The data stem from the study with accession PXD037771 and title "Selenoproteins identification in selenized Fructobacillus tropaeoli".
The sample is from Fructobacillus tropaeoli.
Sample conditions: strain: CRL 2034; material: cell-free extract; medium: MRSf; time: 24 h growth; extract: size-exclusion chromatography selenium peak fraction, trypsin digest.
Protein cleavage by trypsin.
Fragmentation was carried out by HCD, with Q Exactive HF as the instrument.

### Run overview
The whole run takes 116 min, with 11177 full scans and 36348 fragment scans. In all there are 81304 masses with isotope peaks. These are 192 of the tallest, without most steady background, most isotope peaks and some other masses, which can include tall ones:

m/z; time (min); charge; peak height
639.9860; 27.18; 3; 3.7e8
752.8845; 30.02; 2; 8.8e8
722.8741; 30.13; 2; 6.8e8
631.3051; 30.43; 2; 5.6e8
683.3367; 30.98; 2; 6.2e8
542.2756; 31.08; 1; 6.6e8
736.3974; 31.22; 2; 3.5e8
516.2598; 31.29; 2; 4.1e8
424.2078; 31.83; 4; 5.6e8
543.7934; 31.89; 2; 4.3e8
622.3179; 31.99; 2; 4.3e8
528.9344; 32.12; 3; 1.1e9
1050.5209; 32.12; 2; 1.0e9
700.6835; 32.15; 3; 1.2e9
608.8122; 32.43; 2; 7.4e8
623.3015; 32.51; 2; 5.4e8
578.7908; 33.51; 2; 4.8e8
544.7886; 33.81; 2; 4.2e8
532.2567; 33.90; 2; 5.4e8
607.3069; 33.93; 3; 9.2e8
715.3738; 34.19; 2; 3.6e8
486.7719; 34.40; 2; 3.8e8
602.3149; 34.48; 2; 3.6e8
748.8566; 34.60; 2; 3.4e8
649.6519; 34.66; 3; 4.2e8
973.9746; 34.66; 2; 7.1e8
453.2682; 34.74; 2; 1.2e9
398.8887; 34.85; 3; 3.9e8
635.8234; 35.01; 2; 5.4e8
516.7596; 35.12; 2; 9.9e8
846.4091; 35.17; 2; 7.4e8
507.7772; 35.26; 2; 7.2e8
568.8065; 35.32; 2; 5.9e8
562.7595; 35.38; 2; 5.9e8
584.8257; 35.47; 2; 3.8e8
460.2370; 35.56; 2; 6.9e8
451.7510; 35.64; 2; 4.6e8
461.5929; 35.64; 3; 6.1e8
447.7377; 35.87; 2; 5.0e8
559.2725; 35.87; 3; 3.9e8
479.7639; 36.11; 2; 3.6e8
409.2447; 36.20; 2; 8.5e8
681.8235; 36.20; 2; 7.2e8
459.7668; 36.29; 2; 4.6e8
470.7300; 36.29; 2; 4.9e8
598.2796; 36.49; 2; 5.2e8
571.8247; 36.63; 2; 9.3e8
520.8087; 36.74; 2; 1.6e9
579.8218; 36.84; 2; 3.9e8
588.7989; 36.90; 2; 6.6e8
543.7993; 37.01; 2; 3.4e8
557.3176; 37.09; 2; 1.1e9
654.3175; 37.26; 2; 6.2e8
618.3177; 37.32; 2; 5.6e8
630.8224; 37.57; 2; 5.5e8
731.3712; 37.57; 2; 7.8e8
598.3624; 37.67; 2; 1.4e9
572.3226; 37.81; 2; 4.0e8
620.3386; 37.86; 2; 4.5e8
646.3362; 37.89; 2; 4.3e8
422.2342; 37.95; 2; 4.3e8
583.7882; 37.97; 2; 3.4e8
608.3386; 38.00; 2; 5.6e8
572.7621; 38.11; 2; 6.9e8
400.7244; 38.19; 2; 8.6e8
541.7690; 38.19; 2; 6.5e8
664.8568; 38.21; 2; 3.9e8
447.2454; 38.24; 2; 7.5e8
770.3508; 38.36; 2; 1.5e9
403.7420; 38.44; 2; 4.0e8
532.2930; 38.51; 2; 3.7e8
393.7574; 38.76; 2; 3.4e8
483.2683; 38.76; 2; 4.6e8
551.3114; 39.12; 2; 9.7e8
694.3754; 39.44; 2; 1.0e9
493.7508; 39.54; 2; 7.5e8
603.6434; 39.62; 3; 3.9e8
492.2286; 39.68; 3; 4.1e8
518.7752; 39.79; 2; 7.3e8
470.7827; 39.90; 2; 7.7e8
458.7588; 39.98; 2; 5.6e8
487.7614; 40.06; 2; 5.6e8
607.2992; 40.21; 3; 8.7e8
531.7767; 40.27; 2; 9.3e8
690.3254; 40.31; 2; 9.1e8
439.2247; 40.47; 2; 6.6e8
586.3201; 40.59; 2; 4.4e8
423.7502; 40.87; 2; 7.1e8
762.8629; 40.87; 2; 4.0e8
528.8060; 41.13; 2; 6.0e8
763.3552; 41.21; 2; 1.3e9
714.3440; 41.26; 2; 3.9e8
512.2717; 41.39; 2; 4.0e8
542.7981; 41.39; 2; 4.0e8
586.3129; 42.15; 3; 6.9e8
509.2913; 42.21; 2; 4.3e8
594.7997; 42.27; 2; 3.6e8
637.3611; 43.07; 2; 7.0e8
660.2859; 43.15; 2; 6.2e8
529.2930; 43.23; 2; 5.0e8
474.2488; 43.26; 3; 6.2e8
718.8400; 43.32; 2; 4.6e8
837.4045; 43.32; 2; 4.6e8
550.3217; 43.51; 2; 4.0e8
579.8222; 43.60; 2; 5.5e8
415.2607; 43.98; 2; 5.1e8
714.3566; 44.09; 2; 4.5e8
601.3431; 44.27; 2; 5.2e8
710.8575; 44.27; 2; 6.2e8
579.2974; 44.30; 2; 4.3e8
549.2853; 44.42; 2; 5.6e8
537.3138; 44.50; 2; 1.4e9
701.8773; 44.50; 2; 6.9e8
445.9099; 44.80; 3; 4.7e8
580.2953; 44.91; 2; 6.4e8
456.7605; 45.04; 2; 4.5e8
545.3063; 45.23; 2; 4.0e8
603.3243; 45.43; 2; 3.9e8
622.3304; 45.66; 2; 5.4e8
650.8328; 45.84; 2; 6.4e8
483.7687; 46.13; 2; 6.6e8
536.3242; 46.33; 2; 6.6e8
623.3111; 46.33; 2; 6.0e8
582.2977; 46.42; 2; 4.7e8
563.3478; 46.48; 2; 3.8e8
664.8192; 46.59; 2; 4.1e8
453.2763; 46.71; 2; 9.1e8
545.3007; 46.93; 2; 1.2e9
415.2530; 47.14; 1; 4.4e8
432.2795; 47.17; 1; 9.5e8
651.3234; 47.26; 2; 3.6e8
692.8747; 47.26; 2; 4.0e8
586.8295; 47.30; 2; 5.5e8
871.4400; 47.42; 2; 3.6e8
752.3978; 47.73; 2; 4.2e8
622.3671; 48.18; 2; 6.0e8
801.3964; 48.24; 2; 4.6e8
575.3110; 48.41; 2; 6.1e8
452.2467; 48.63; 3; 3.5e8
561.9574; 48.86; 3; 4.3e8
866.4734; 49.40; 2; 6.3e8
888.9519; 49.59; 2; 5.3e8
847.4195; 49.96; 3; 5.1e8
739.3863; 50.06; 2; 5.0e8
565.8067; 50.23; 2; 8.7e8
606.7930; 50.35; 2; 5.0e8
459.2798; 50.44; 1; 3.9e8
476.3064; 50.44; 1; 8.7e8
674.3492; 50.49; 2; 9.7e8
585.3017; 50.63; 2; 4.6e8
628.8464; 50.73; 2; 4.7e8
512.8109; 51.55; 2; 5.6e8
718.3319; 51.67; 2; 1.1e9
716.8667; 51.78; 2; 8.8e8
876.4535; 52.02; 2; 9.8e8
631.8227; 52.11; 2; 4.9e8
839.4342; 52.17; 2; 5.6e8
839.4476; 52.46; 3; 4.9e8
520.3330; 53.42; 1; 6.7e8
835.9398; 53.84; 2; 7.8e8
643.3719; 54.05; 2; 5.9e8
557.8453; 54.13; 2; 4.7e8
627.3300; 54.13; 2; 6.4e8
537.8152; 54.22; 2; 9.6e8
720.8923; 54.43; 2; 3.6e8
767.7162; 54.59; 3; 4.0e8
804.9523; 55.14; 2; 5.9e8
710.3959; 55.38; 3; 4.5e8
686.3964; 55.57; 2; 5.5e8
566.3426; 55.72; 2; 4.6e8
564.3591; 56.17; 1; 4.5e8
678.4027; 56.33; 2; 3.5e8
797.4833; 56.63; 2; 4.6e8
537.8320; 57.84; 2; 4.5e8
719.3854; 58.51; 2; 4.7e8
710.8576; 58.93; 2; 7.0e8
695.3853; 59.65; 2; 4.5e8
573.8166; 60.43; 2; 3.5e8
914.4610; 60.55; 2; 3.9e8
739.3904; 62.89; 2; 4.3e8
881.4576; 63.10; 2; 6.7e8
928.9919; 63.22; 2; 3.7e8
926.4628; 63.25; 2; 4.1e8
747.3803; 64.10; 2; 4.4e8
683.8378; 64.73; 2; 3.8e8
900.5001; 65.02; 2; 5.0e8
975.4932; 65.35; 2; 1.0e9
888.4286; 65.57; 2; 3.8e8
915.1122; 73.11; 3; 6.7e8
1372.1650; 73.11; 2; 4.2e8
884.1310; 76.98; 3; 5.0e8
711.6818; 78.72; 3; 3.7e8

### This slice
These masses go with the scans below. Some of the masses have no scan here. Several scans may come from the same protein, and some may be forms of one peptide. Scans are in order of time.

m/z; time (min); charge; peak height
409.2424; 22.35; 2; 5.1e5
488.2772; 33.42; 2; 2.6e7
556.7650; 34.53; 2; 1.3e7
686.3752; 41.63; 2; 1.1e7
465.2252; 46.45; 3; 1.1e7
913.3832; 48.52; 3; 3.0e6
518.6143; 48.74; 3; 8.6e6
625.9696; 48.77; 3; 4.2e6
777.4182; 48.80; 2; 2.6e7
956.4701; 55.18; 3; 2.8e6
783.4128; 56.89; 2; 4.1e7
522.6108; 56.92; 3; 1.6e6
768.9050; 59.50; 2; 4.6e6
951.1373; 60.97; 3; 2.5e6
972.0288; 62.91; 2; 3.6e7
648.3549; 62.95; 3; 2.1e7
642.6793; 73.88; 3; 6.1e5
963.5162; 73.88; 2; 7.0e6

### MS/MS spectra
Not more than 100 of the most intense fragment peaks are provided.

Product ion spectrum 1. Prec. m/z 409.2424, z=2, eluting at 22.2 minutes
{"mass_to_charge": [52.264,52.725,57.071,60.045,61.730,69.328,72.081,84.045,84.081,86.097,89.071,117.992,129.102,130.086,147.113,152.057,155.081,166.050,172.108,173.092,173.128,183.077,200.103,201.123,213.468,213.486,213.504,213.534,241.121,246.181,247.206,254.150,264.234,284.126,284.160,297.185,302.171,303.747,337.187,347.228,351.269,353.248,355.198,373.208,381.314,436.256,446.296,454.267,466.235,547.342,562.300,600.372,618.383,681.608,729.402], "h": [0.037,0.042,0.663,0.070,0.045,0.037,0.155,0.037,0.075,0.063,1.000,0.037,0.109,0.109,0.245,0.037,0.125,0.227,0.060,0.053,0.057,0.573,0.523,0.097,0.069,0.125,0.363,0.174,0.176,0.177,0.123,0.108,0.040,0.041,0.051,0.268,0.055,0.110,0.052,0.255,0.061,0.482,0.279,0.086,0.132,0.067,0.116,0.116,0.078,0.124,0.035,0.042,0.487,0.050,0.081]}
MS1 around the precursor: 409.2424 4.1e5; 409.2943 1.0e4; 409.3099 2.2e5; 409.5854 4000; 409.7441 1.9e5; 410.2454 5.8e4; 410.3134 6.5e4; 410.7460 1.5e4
Call: AQATVTVK
ID confidence: 99%
Runners-up: none found
What each peak is: imm. V (72.081), imm. Q-NH3 (84.045), imm. K-NH3 (84.081), y1-H2O (129.102), y1-NH3 (130.086), y1 (147.113), a2 (172.108), b2-NH3 (183.077), b2 (200.103), y2 (246.181), internal-TVT-H2O (284.160), internal-TVT (302.171), y3 (347.228), internal-ATVT (373.208), y4 (446.296), y5 (547.342), y6-H2O (600.372), y6 (618.383), y7-NH3 (729.402)

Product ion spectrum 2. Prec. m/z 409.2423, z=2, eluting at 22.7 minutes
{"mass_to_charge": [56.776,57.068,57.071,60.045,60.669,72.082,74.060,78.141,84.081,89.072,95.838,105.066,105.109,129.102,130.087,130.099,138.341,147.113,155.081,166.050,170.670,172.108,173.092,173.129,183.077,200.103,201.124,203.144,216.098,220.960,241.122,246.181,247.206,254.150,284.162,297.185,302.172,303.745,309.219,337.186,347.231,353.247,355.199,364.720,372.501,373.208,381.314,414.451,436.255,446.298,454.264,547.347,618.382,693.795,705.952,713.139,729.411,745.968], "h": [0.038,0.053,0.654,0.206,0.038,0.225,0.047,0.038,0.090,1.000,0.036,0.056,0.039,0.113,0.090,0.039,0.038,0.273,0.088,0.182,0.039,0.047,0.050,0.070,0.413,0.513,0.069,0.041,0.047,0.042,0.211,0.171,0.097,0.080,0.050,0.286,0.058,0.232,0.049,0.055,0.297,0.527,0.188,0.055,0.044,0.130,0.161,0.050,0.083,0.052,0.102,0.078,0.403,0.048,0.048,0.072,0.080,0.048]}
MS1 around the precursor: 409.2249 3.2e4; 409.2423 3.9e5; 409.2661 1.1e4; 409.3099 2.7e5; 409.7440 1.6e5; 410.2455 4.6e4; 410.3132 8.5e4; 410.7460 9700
The same precursor as scan 1. Recurring here: scan 1's b2, y1, y2, y3, y4, y5 and y6.
Call: AQATVTVK
ID confidence: 99%
Runners-up: none found
What each peak is: imm. V (72.082), imm. T (74.060), imm. K-NH3 (84.081), y1-H2O (129.102), y1-NH3 (130.087), y1 (147.113), a2 (172.108), b2-NH3 (183.077), b2 (200.103), y2 (246.181), internal-TVT-H2O (284.162), internal-TVT (302.172), y3 (347.231), y7-H2O++ (364.720), internal-ATVT (373.208), y4 (446.298), y5 (547.347), y6 (618.382), y7-NH3 (729.411)

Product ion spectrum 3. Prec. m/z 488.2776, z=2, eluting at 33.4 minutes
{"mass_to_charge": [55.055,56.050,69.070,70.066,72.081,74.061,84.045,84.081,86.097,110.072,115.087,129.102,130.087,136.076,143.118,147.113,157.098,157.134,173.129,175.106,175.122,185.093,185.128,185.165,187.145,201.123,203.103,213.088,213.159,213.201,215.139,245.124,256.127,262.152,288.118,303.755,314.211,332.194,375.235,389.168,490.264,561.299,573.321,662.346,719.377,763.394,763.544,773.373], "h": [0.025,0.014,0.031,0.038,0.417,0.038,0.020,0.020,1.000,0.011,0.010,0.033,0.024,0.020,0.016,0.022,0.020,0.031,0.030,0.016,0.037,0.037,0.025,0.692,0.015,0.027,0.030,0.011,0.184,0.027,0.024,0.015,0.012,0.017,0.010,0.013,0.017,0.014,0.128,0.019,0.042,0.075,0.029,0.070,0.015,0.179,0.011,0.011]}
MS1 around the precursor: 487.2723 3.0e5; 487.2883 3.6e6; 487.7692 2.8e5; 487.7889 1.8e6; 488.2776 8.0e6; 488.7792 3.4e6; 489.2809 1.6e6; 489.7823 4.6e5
Call: VITTADISR
ID confidence: 99%
Runners-up: none found
What each peak is: imm. V (72.081), imm. T (74.061), imm. L/I (86.097), internal-IS-CO (173.129), internal-TT-CO (175.106), y1 (175.122), internal-TT-H2O (185.093), a2 (185.165), internal-IT-CO (187.145), internal-IS (201.123), internal-TT (203.103), b2 (213.159), internal-IT (215.139), y2-NH3 (245.124), y2 (262.152), internal-TAD (288.118), b3 (314.211), y3 (375.235), internal-TTAD (389.168), y4 (490.264), y5 (561.299), y6 (662.346), y7 (763.394)

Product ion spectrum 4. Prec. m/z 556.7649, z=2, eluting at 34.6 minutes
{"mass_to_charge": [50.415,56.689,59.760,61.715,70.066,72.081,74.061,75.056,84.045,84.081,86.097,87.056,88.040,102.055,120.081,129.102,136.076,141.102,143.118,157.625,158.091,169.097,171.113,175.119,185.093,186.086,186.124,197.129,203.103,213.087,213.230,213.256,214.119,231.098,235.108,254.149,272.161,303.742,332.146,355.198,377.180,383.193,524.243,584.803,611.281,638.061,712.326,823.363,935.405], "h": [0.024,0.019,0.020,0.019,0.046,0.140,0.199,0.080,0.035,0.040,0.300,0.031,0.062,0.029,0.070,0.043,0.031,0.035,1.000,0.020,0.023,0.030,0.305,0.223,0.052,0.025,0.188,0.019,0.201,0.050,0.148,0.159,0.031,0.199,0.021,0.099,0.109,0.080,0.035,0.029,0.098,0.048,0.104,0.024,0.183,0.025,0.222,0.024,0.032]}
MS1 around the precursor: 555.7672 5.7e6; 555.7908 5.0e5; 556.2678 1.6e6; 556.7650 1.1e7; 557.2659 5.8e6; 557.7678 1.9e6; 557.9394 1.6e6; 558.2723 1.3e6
Call: GITETSFSDR
ID confidence: 99%
Runners-up: none found
What each peak is: imm. T (74.061), imm. E-H2O (84.045), imm. L/I (86.097), imm. D (88.040), imm. E (102.055), imm. F (120.081), a2 (143.118), y1-NH3 (158.091), b2 (171.113), y1 (175.119), internal-TE-CO (203.103), internal-TE-H2O (213.087), internal-TE (231.098), internal-SF (235.108), b3-H2O (254.149), b3 (272.161), internal-TET (332.146), y3 (377.180), b4-H2O (383.193), y4 (524.243), y5 (611.281), y6 (712.326), y7-H2O (823.363)

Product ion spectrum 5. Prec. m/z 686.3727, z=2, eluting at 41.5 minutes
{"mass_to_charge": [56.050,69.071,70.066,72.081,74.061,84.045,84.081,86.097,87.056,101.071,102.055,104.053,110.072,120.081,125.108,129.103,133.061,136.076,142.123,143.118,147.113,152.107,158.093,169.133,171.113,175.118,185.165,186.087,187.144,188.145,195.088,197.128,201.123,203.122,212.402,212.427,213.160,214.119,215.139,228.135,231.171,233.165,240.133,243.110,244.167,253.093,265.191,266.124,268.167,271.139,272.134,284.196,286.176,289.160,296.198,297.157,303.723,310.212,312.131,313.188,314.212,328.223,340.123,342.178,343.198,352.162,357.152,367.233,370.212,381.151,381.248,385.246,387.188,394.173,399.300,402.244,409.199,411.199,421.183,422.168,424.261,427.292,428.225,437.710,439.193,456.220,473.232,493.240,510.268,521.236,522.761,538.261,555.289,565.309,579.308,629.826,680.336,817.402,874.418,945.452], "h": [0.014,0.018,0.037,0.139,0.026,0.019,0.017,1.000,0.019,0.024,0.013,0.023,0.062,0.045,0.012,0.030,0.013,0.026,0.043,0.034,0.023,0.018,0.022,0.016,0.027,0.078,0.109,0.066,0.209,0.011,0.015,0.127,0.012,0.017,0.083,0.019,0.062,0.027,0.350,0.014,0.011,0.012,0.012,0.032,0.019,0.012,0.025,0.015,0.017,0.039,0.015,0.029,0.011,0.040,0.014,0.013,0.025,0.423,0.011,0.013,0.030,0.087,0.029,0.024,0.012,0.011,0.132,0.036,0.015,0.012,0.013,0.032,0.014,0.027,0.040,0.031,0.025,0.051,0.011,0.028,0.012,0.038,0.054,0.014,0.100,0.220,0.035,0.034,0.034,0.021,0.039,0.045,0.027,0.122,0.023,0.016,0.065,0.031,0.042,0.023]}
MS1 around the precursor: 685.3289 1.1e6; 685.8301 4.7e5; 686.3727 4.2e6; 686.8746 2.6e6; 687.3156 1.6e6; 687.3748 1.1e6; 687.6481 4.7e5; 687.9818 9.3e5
Call: LTIVAGHDYLNR
ID confidence: 99%
Runners-up: none found
What each peak is: imm. V (72.081), imm. T (74.061), imm. L/I (86.097), imm. N (87.056), imm. H (110.072), imm. Y (136.076), internal-VA-CO (143.118), y1-NH3 (158.093), internal-VA (171.113), y1 (175.118), internal-IV-CO (185.165), a2 (187.144), a2 M+1 (188.145), internal-GH (195.088), b2-H2O (197.128), internal-IV (213.160), b2 (215.139), internal-LN (228.135), internal-HD (253.093), internal-AGH (266.124), y2-NH3 (272.134), internal-IVA (284.196), y2 (289.160), b3-H2O (310.212), b3 (328.223), internal-AGHD (381.151), internal-TIVA (385.246), y3 (402.244), y6++ (409.199), b4 (427.292), y7++ (437.710), y8++ (473.232), y9++ (522.761), y4 (565.309), y10++ (579.308), y11++ (629.826), y5 (680.336), y6 (817.402), y7 (874.418), y8 (945.452)

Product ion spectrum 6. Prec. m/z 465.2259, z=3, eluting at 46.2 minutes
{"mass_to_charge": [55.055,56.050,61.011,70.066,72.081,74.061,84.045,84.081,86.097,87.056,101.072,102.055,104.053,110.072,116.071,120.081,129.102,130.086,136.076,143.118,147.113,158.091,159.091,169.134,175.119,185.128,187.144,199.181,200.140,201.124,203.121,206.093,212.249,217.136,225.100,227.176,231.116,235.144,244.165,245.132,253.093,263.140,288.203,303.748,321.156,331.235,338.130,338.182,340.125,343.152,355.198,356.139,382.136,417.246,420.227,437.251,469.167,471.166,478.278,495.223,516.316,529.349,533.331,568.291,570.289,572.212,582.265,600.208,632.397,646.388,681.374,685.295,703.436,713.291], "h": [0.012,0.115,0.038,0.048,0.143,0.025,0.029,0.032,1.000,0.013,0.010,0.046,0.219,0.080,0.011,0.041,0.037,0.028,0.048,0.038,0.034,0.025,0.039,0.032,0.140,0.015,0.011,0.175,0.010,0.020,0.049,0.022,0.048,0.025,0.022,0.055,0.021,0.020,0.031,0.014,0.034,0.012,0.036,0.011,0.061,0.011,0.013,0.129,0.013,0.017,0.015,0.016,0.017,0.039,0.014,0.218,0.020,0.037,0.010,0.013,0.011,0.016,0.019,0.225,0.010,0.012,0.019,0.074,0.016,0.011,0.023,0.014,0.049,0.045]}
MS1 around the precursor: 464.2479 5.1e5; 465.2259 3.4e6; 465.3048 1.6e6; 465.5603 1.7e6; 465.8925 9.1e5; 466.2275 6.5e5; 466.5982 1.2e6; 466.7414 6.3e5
Call: MSHDELLMVYR
ID confidence: 99%
Runners-up: none found
What each peak is: imm. V (72.081), imm. E-H2O (84.045), imm. L/I (86.097), imm. E (102.055), imm. M (104.053), imm. H (110.072), imm. Y (136.076), y1-NH3 (158.091), y1 (175.119), internal-MV-CO (203.121), internal-LM-CO (217.136), internal-SH (225.100), internal-MV (231.116), internal-VY-CO (235.144), internal-LM (245.132), internal-HD (253.093), internal-VY (263.140), y2-NH3 (321.156), b3-H2O (338.130), y2 (338.182), internal-SHD (340.125), b3 (356.139), internal-HDE (382.136), y3-NH3 (420.227), y3 (437.251), internal-SHDE (469.167), b4 (471.166), internal-HDEL (495.223), y4 (568.291), a5 (572.212), b5 (600.208), y5 (681.374), a6 (685.295), b6 (713.291)
Likely interfering peptide: LLAVTTLAK, 2+, precursor 465.31. Ions: y1 (147.113), b2 (227.176), y3 (331.235), y5 (533.331), y6 (632.397), y7 (703.436)

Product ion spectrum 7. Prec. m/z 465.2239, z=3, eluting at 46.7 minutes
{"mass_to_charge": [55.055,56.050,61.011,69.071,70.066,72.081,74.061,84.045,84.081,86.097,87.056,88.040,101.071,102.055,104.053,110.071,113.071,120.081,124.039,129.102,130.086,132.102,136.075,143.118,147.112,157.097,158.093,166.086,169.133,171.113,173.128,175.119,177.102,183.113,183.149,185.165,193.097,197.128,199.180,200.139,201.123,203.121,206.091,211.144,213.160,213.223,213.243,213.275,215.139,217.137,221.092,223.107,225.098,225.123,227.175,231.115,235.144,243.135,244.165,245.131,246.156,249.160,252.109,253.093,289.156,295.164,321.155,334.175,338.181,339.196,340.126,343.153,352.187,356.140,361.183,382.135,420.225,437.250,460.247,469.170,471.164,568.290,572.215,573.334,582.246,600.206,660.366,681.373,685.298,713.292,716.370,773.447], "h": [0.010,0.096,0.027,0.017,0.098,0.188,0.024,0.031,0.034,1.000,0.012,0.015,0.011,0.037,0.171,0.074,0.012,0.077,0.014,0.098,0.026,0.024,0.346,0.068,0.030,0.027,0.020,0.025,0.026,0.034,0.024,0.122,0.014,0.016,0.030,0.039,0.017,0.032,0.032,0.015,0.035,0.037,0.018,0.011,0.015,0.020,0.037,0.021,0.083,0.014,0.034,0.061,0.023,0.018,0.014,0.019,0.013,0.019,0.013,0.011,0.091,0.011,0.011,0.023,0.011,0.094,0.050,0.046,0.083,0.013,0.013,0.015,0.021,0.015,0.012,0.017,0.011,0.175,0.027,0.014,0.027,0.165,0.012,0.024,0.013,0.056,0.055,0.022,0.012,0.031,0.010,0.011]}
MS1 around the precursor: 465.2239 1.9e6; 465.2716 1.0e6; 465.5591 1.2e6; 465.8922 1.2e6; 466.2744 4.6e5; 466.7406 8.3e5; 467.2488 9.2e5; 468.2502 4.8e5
The same precursor as scan 6 and at about the same time. The peaks in common include scan 6's b4, b5, b6, y1, y2, y3, y4 and y5.
Call: MSHDELLMVYR
ID confidence: 99%
Runners-up: none found
What each peak is: imm. V (72.081), imm. E-H2O (84.045), imm. L/I (86.097), imm. D (88.040), imm. E (102.055), imm. M (104.053), imm. H (110.071), imm. Y (136.075), y1-NH3 (158.093), y1 (175.119), internal-LL-CO (199.180), internal-MV-CO (203.121), internal-EL-CO (215.139), internal-LM-CO (217.137), internal-SH (225.098), internal-EL-H2O (225.123), internal-LL (227.175), internal-MV (231.115), internal-EL (243.135), internal-LM (245.131), internal-HD (253.093), y2-NH3 (321.155), y2 (338.181), internal-SHD (340.126), b3 (356.140), internal-HDE (382.135), y3-NH3 (420.225), y3 (437.250), internal-SHDE (469.170), b4 (471.164), y4 (568.290), a5 (572.215), b5 (600.206), y5 (681.373), a6 (685.298), b6 (713.292)

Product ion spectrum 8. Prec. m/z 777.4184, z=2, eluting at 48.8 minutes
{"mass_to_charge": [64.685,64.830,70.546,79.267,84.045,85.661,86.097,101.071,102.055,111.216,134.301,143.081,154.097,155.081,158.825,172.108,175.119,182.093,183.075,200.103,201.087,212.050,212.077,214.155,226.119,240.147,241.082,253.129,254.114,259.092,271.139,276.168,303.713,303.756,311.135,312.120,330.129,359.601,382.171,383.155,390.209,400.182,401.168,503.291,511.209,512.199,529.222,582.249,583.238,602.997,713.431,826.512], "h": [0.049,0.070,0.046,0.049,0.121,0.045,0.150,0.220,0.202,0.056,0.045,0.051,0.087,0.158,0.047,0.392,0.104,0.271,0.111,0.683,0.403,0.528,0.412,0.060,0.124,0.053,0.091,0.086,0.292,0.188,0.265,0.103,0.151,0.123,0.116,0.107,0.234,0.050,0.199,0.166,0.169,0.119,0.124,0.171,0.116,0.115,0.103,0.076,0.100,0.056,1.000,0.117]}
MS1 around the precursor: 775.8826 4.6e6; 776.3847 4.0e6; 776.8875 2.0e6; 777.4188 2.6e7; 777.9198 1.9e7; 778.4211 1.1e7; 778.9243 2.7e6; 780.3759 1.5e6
Call: QAAEEAQIPILNTR
ID confidence: 99%
Runners-up: none found
What each peak is: imm. E-H2O (84.045), imm. L/I (86.097), a1 (101.071), imm. E (102.055), internal-AA (143.081), a2 (172.108), y1 (175.119), b2-H2O (182.093), b2-NH3 (183.075), b2 (200.103), internal-AE (201.087), internal-EE-H2O (241.082), b3-H2O (253.129), b3-NH3 (254.114), internal-EE (259.092), b3 (271.139), y2 (276.168), internal-AEE-H2O (312.120), internal-AEE (330.129), b4-H2O (382.171), b4-NH3 (383.155), y3 (390.209), b4 (400.182), internal-AAEE (401.168), y4 (503.291), b5-H2O (511.209), b5-NH3 (512.199), b5 (529.222), b6-H2O (582.249), b6-NH3 (583.238), y6 (713.431), y7 (826.512)

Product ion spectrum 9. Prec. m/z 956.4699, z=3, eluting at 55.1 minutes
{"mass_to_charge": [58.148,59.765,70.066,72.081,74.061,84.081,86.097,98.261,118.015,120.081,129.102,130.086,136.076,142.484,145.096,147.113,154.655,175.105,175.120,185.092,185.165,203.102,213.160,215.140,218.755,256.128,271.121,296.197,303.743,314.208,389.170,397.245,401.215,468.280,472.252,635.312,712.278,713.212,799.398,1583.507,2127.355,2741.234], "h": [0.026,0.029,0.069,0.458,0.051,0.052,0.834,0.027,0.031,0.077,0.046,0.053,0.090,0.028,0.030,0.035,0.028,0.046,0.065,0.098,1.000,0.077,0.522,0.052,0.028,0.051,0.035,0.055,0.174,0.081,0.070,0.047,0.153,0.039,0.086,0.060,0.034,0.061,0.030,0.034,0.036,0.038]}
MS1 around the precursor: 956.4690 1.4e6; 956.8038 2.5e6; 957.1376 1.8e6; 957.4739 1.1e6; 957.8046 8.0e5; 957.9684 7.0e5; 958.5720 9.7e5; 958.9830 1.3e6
Compared with scan 3, the neutral mass is about 1891.85 Da heavier. Shared peaks include that scan's b2, b3 and y1.
Call: VITTADISRPGLEM[+15.9949]TGYFTYYAPER
ID confidence: 90%
Runners-up: none found
What each peak is: imm. P (70.066), imm. V (72.081), imm. T (74.061), imm. L/I (86.097), imm. F (120.081), imm. Y (136.076), y1 (175.120), internal-TT-H2O (185.092), a2 (185.165), internal-TT (203.102), b2 (213.160), internal-IT (215.140), b3-H2O (296.197), b3 (314.208), internal-TTAD (389.170), b4-H2O (397.245), y3 (401.215), b5-H2O (468.280), y4 (472.252), y5 (635.312)

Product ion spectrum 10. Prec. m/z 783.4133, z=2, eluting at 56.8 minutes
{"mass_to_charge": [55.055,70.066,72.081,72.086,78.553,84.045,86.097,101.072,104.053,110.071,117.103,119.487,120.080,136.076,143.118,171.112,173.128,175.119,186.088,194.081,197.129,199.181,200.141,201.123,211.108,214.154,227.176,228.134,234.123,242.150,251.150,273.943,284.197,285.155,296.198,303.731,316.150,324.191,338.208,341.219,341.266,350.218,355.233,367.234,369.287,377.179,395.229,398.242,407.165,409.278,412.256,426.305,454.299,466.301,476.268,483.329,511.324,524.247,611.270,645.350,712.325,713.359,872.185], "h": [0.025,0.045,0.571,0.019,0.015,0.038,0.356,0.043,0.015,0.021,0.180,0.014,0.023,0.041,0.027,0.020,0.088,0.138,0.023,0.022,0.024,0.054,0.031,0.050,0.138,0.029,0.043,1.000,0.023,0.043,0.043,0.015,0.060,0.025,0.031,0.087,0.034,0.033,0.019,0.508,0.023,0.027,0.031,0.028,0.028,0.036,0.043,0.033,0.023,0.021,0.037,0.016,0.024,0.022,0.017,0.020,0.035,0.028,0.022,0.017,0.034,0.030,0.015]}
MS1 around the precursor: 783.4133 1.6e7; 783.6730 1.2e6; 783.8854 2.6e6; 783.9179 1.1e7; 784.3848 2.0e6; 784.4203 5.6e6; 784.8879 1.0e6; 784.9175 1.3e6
Compared with scan 4, this peptide measures about 453.30 Da heavier. The peaks in common include scan 4's y1, y3, y4 and y6.
Call: VQLLGITETSFSDR
ID confidence: 99%
Runners-up: none found
What each peak is: imm. V (72.081), imm. E-H2O (84.045), imm. L/I (86.097), imm. Q (101.072), imm. F (120.080), internal-LG-CO (143.118), internal-LG (171.112), y1 (175.119), internal-LL-CO (199.181), a2 (200.141), b2-NH3 (211.108), internal-QL-CO (214.154), internal-LL (227.176), b2 (228.134), internal-QL (242.150), internal-LLG (284.197), b3-NH3 (324.191), b3 (341.219), internal-QLL (355.233), y3 (377.179), internal-QLLG (412.256), a4 (426.305), b4 (454.299), a5 (483.329), b5 (511.324), y4 (524.247), y6 (712.325)

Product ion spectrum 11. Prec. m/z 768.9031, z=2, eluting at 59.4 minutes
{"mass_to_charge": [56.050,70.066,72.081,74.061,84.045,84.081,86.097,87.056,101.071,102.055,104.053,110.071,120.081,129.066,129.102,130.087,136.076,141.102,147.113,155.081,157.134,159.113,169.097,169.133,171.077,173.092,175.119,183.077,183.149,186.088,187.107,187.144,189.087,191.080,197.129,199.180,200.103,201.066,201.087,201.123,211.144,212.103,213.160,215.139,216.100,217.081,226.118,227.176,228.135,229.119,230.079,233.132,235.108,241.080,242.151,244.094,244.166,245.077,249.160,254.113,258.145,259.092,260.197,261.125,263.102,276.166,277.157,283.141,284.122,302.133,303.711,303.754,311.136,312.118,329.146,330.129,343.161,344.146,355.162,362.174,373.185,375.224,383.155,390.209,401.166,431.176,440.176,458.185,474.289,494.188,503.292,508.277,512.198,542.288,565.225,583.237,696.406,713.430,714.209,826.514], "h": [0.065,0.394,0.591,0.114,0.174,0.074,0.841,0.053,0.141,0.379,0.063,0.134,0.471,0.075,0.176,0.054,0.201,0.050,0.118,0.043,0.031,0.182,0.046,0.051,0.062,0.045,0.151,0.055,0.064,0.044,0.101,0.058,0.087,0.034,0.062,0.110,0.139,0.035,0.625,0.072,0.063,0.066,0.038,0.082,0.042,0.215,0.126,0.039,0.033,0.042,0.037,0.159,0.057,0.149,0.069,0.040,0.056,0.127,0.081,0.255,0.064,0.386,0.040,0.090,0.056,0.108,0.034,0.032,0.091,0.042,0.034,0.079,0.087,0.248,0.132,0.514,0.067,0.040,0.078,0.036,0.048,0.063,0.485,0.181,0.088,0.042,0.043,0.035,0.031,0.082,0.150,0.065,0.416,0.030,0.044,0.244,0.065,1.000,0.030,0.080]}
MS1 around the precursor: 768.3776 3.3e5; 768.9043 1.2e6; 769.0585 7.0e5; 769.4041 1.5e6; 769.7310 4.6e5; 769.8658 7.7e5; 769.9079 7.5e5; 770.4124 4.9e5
Relative to scan 8, this peptide measures about 17.03 Da lighter. The peaks in common include scan 8's y1, y2, y3, y4, y6 and y7. Shifted by that mass: scan 8's b2 to 183.077, b3 to 254.113, b4 to 383.155, b5 to 512.198.
Call: [-17.0265]-QAAEEAQIPILNTR
ID confidence: 99%
Runners-up: none found
What each peak is: imm. P (70.066), imm. T (74.061), a1 (84.045), imm. L/I (86.097), imm. N (87.056), imm. Q (101.071), imm. E (102.055), a2 (155.081), y1 (175.119), b2 (183.077), a3 (226.118), b3 (254.113), y2 (276.166), internal-EAQ-H2O (311.136), internal-AEE-H2O (312.118), internal-EAQ (329.146), internal-AEE (330.129), a4 (355.162), y3-NH3 (373.185), b4 (383.155), y3 (390.209), internal-AAEE (401.166), internal-EEAQ (458.185), b5-H2O (494.188), y4 (503.292), b5 (512.198), b6-H2O (565.225), b6 (583.237), y6-NH3 (696.406), y6 (713.430), y7 (826.514)

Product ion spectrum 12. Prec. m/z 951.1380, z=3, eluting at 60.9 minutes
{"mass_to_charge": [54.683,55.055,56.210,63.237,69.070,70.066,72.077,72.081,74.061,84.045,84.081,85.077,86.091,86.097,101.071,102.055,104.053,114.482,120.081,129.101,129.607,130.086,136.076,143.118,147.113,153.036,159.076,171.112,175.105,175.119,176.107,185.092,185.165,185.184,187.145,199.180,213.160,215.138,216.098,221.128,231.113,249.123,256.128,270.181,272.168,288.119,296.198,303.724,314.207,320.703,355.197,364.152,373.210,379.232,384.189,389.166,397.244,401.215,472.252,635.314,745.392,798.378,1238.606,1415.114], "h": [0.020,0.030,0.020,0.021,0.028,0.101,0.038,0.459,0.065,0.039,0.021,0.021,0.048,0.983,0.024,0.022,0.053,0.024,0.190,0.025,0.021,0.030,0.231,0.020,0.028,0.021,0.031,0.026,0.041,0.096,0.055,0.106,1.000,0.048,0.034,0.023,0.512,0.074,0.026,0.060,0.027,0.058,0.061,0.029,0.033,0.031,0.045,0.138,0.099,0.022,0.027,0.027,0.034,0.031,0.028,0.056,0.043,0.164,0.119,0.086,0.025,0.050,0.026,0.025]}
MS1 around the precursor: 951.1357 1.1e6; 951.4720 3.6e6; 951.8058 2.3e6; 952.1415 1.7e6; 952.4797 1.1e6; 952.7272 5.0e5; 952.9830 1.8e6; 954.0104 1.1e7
Relative to scan 9, the neutral mass is about 16.00 Da lighter. Recurring here: that scan's b2, b3, y1, y3, y4 and y5.
Call: VITTADISRPGLEMTGYFTYYAPER
ID confidence: 90%
Runners-up: none found
What each peak is: imm. P (70.066), imm. V (72.081), imm. T (74.061), imm. E-H2O (84.045), imm. L/I (86.097), imm. E (102.055), imm. M (104.053), imm. F (120.081), imm. Y (136.076), internal-GL-CO (143.118), internal-TG (159.076), internal-GL (171.112), y1 (175.119), a2 (185.165), internal-IT-CO (187.145), b2 (213.160), internal-IT (215.138), internal-FT-CO (221.128), internal-FT-H2O (231.113), internal-FT (249.123), internal-TAD (288.119), b3-H2O (296.198), b3 (314.207), y3-NH3 (384.189), internal-TTAD (389.166), b4-H2O (397.244), y3 (401.215), y4 (472.252), y5 (635.314), y6 (798.378)

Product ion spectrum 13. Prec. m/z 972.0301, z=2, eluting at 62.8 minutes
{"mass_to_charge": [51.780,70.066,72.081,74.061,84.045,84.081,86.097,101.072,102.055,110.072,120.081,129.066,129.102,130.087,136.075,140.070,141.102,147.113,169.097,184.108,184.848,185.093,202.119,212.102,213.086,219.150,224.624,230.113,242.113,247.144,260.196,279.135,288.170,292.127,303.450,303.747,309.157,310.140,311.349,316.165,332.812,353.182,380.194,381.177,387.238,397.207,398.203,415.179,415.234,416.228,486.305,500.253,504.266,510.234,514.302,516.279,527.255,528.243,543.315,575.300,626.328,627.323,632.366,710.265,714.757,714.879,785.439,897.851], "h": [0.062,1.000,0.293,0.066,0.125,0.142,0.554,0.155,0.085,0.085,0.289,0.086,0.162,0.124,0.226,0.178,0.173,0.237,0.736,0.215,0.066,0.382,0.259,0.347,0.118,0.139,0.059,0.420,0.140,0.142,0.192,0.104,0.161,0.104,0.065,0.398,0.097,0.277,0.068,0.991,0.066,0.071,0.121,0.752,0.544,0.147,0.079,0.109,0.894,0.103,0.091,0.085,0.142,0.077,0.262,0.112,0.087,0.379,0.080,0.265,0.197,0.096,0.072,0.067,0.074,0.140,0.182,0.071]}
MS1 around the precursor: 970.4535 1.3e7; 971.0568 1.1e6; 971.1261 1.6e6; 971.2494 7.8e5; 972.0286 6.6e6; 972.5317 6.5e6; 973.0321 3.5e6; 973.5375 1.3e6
Call: QTPAFVVSTNLPIADELK
ID confidence: 90%
Runners-up: none found
What each peak is: imm. P (70.066), imm. V (72.081), imm. T (74.061), imm. E-H2O (84.045), imm. K-NH3 (84.081), imm. L/I (86.097), a1 (101.072), imm. E (102.055), imm. F (120.081), y1-H2O (129.102), y1-NH3 (130.087), internal-PA-CO (141.102), y1 (147.113), internal-PA (169.097), a2 (202.119), b2-H2O (212.102), b2-NH3 (213.086), internal-FV-CO (219.150), b2 (230.113), internal-FV (247.144), y2 (260.196), b3-H2O (309.157), b3-NH3 (310.140), internal-PAF (316.165), b4-H2O (380.194), b4-NH3 (381.177), internal-PIAD (397.207), b4 (398.203), internal-PAFV (415.234), y4 (504.266), internal-PAFVV (514.302), b5-H2O (527.255), b5-NH3 (528.243), y5 (575.300), b6-H2O (626.328), y7 (785.439)

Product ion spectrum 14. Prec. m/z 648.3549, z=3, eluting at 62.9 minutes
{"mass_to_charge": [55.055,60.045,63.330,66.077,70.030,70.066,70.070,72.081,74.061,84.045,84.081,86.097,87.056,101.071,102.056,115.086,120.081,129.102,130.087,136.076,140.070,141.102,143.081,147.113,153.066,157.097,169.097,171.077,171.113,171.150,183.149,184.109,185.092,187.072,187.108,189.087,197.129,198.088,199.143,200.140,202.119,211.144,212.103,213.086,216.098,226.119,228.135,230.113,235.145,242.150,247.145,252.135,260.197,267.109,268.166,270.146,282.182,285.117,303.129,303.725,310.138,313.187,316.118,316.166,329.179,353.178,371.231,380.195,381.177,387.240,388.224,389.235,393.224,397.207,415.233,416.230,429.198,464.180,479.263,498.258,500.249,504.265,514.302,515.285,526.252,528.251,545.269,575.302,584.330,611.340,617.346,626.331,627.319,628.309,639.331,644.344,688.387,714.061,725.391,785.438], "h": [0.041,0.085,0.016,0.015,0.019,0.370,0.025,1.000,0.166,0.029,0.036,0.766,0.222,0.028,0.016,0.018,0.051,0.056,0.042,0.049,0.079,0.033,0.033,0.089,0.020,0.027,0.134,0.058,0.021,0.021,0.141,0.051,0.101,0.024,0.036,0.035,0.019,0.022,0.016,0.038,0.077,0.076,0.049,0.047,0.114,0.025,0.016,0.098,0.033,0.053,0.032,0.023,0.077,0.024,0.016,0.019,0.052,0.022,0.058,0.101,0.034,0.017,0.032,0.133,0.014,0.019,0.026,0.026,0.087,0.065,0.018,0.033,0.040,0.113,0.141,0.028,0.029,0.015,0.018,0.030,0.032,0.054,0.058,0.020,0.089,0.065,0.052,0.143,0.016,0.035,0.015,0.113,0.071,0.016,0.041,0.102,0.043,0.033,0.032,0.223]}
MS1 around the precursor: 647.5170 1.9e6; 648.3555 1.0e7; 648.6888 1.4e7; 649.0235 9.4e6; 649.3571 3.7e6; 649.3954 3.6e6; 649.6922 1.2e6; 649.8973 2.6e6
The same neutral mass as scan 13, in a different charge state and at about the same time. The peaks in common include scan 13's b2, y1, y2, y4, y5 and y7.
Call: QTPAFVVSTNLPIADELK
ID confidence: 99%
Runners-up: none found
What each peak is: imm. S (60.045), imm. P (70.066), imm. V (72.081), y1++ (74.061), imm. E-H2O (84.045), imm. K-NH3 (84.081), imm. L/I (86.097), imm. N (87.056), a1 (101.071), imm. E (102.056), imm. F (120.081), y1-H2O (129.102), y1-NH3 (130.087), internal-PA-CO (141.102), y1 (147.113), internal-PA (169.097), internal-ST-H2O (171.077), internal-VV-CO (171.150), internal-LP-CO (183.149), internal-AD (187.072), internal-VS (187.108), internal-ST (189.087), internal-TN-H2O (198.088), internal-VV (199.143), internal-NL-CO (200.140), a2 (202.119), internal-LP (211.144), b2-H2O (212.103), b2-NH3 (213.086), internal-TN (216.098), internal-NL (228.135), b2 (230.113), internal-FV (247.145), internal-TPA-H2O (252.135), y2 (260.197), internal-TPA (270.146), internal-PIA (282.182), internal-STN-H2O (285.117), internal-STN (303.129), b3-NH3 (310.138), internal-PAF (316.166), internal-TNL (329.179), y3-H2O (371.231), b4-H2O (380.195), b4-NH3 (381.177), y3 (389.235), y7++ (393.224), internal-PIAD (397.207), internal-PAFV (415.233), internal-IADE (429.198), y4 (504.265), internal-PAFVV (514.302), internal-PIADE (526.252), b5-NH3 (528.251), b5 (545.269), y5 (575.302), b6-H2O (626.331), b6-NH3 (627.319), internal-PIADEL (639.331), b6 (644.344), y6 (688.387), b7-H2O (725.391), y7 (785.438)

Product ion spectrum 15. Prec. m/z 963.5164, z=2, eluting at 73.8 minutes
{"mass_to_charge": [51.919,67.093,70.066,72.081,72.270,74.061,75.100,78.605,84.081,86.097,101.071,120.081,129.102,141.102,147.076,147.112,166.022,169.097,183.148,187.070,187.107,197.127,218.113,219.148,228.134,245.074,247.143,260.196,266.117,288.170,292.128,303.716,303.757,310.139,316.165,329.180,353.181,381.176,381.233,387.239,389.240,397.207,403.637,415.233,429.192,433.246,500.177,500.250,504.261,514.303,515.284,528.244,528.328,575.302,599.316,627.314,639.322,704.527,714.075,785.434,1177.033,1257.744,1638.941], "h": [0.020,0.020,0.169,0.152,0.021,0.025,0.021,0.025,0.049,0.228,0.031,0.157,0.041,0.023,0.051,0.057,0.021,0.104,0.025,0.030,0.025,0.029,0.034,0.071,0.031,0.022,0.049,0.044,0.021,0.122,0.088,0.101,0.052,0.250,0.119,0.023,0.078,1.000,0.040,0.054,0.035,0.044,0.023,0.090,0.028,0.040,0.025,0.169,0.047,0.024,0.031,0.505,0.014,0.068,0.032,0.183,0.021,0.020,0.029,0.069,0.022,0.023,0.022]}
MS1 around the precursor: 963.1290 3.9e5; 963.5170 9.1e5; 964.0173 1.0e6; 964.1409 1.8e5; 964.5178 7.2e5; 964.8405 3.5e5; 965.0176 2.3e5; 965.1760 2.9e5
Relative to scan 14, the neutral mass is about 17.02 Da lighter. Recurring here: scan 14's y1, y2, y3, y4, y5 and y7. Moved by the same mass: that scan's b5 to 528.244, b6 to 627.314.
Call: [-17.0265]-QTPAFVVSTNLPIADELK
ID confidence: 99%
Runners-up: none found
What each peak is: imm. P (70.066), imm. V (72.081), imm. T (74.061), imm. K-NH3 (84.081), imm. L/I (86.097), imm. Q (101.071), imm. F (120.081), y1-H2O (129.102), internal-PA-CO (141.102), y1 (147.112), internal-PA (169.097), internal-AD (187.070), internal-VS (187.107), internal-FV-CO (219.148), internal-NL (228.134), internal-DE (245.074), internal-FV (247.143), y2 (260.196), b3-H2O (292.128), b3 (310.139), internal-PAF (316.165), internal-TNL (329.180), a4 (353.181), b4 (381.176), y3 (389.240), internal-PIAD (397.207), internal-PAFV (415.233), internal-FVVS (433.246), a5 (500.250), y4 (504.261), internal-PAFVV (514.303), b5 (528.244), y5 (575.302), a6 (599.316), b6 (627.314), y7 (785.434)

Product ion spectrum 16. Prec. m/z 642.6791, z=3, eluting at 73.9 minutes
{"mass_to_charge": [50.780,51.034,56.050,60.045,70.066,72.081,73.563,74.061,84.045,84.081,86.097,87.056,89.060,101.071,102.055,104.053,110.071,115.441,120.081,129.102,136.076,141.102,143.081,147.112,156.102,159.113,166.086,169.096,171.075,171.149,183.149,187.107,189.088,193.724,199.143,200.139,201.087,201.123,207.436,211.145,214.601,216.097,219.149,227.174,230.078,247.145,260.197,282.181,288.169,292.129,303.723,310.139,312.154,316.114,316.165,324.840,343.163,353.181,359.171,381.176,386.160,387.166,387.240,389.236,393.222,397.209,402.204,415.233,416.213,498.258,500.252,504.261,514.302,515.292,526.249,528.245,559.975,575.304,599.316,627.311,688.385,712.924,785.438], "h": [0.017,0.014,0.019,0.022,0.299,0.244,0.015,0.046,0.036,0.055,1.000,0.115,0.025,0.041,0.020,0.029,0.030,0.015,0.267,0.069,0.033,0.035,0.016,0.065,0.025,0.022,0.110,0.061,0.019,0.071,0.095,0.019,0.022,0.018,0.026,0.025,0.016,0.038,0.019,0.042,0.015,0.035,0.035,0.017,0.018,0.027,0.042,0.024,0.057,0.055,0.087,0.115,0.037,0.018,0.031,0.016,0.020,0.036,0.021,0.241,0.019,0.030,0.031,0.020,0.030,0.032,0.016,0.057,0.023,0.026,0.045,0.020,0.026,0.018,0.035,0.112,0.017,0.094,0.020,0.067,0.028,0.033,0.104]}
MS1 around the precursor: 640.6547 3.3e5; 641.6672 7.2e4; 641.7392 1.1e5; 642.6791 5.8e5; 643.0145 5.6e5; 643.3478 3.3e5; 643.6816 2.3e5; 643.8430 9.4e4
Same neutral mass as scan 15, at another charge and at about the same time. Shared peaks include scan 15's b5, b6, y1, y2, y3, y4, y5 and y7.
Call: [-17.0265]-QTPAFVVSTNLPIADELK
ID confidence: 99%
Runners-up: none found
What each peak is: imm. S (60.045), imm. P (70.066), imm. V (72.081), y1++ (74.061), a1 (84.045), imm. K-NH3 (84.081), imm. L/I (86.097), imm. N (87.056), imm. Q (101.071), imm. E (102.055), imm. F (120.081), y1-H2O (129.102), internal-PA-CO (141.102), y1 (147.112), internal-VS-CO (159.113), internal-PA (169.096), internal-ST-H2O (171.075), internal-VV-CO (171.149), internal-LP-CO (183.149), internal-VS (187.107), internal-ST (189.088), internal-VV (199.143), internal-LP (211.145), internal-TN (216.097), internal-FV-CO (219.149), internal-FV (247.145), y2 (260.197), internal-PIA (282.181), b3-H2O (292.129), b3 (310.139), internal-ADE (316.114), internal-PAF (316.165), a4 (353.181), b4 (381.176), y3 (389.236), y7++ (393.222), internal-PIAD (397.209), internal-PAFV (415.233), internal-STNL (416.213), a5 (500.252), y4 (504.261), internal-PAFVV (514.302), internal-PIADE (526.249), b5 (528.245), y5 (575.304), a6 (599.316), b6 (627.311), y6 (688.385), y7 (785.438)

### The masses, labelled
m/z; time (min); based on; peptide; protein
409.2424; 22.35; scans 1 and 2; AQATVTVK; hprK
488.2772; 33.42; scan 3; VITTADISR; hprK
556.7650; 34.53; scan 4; GITETSFSDR; hprK
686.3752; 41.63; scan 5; LTIVAGHDYLNR; hprK
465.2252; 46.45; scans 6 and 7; MSHDELLMVYR; hprK
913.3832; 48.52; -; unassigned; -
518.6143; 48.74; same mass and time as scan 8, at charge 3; QAAEEAQIPILNTR; hprK
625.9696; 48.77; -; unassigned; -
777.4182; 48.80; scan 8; QAAEEAQIPILNTR; hprK
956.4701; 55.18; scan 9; VITTADISRPGLEM[+15.9949]TGYFTYYAPER; hprK
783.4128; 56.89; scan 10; VQLLGITETSFSDR; hprK
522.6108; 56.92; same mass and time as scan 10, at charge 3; VQLLGITETSFSDR; hprK
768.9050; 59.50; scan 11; [-17.0265]-QAAEEAQIPILNTR; hprK
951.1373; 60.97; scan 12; VITTADISRPGLEMTGYFTYYAPER; hprK
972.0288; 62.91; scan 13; QTPAFVVSTNLPIADELK; hprK
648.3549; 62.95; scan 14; QTPAFVVSTNLPIADELK; hprK
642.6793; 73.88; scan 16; [-17.0265]-QTPAFVVSTNLPIADELK; hprK
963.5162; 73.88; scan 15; [-17.0265]-QTPAFVVSTNLPIADELK; hprK

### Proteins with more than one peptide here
- Scans 1, 2, 3, 4, 5, 6, 7, 8, 9, 10, 11, 12, 13, 14, 15 and 16: 9 peptides of HPr kinase/phosphorylase (hprK, A0A3F3H8E9). These scans cover residues 2-9, 17-78 and 84-115 of its 321 residues.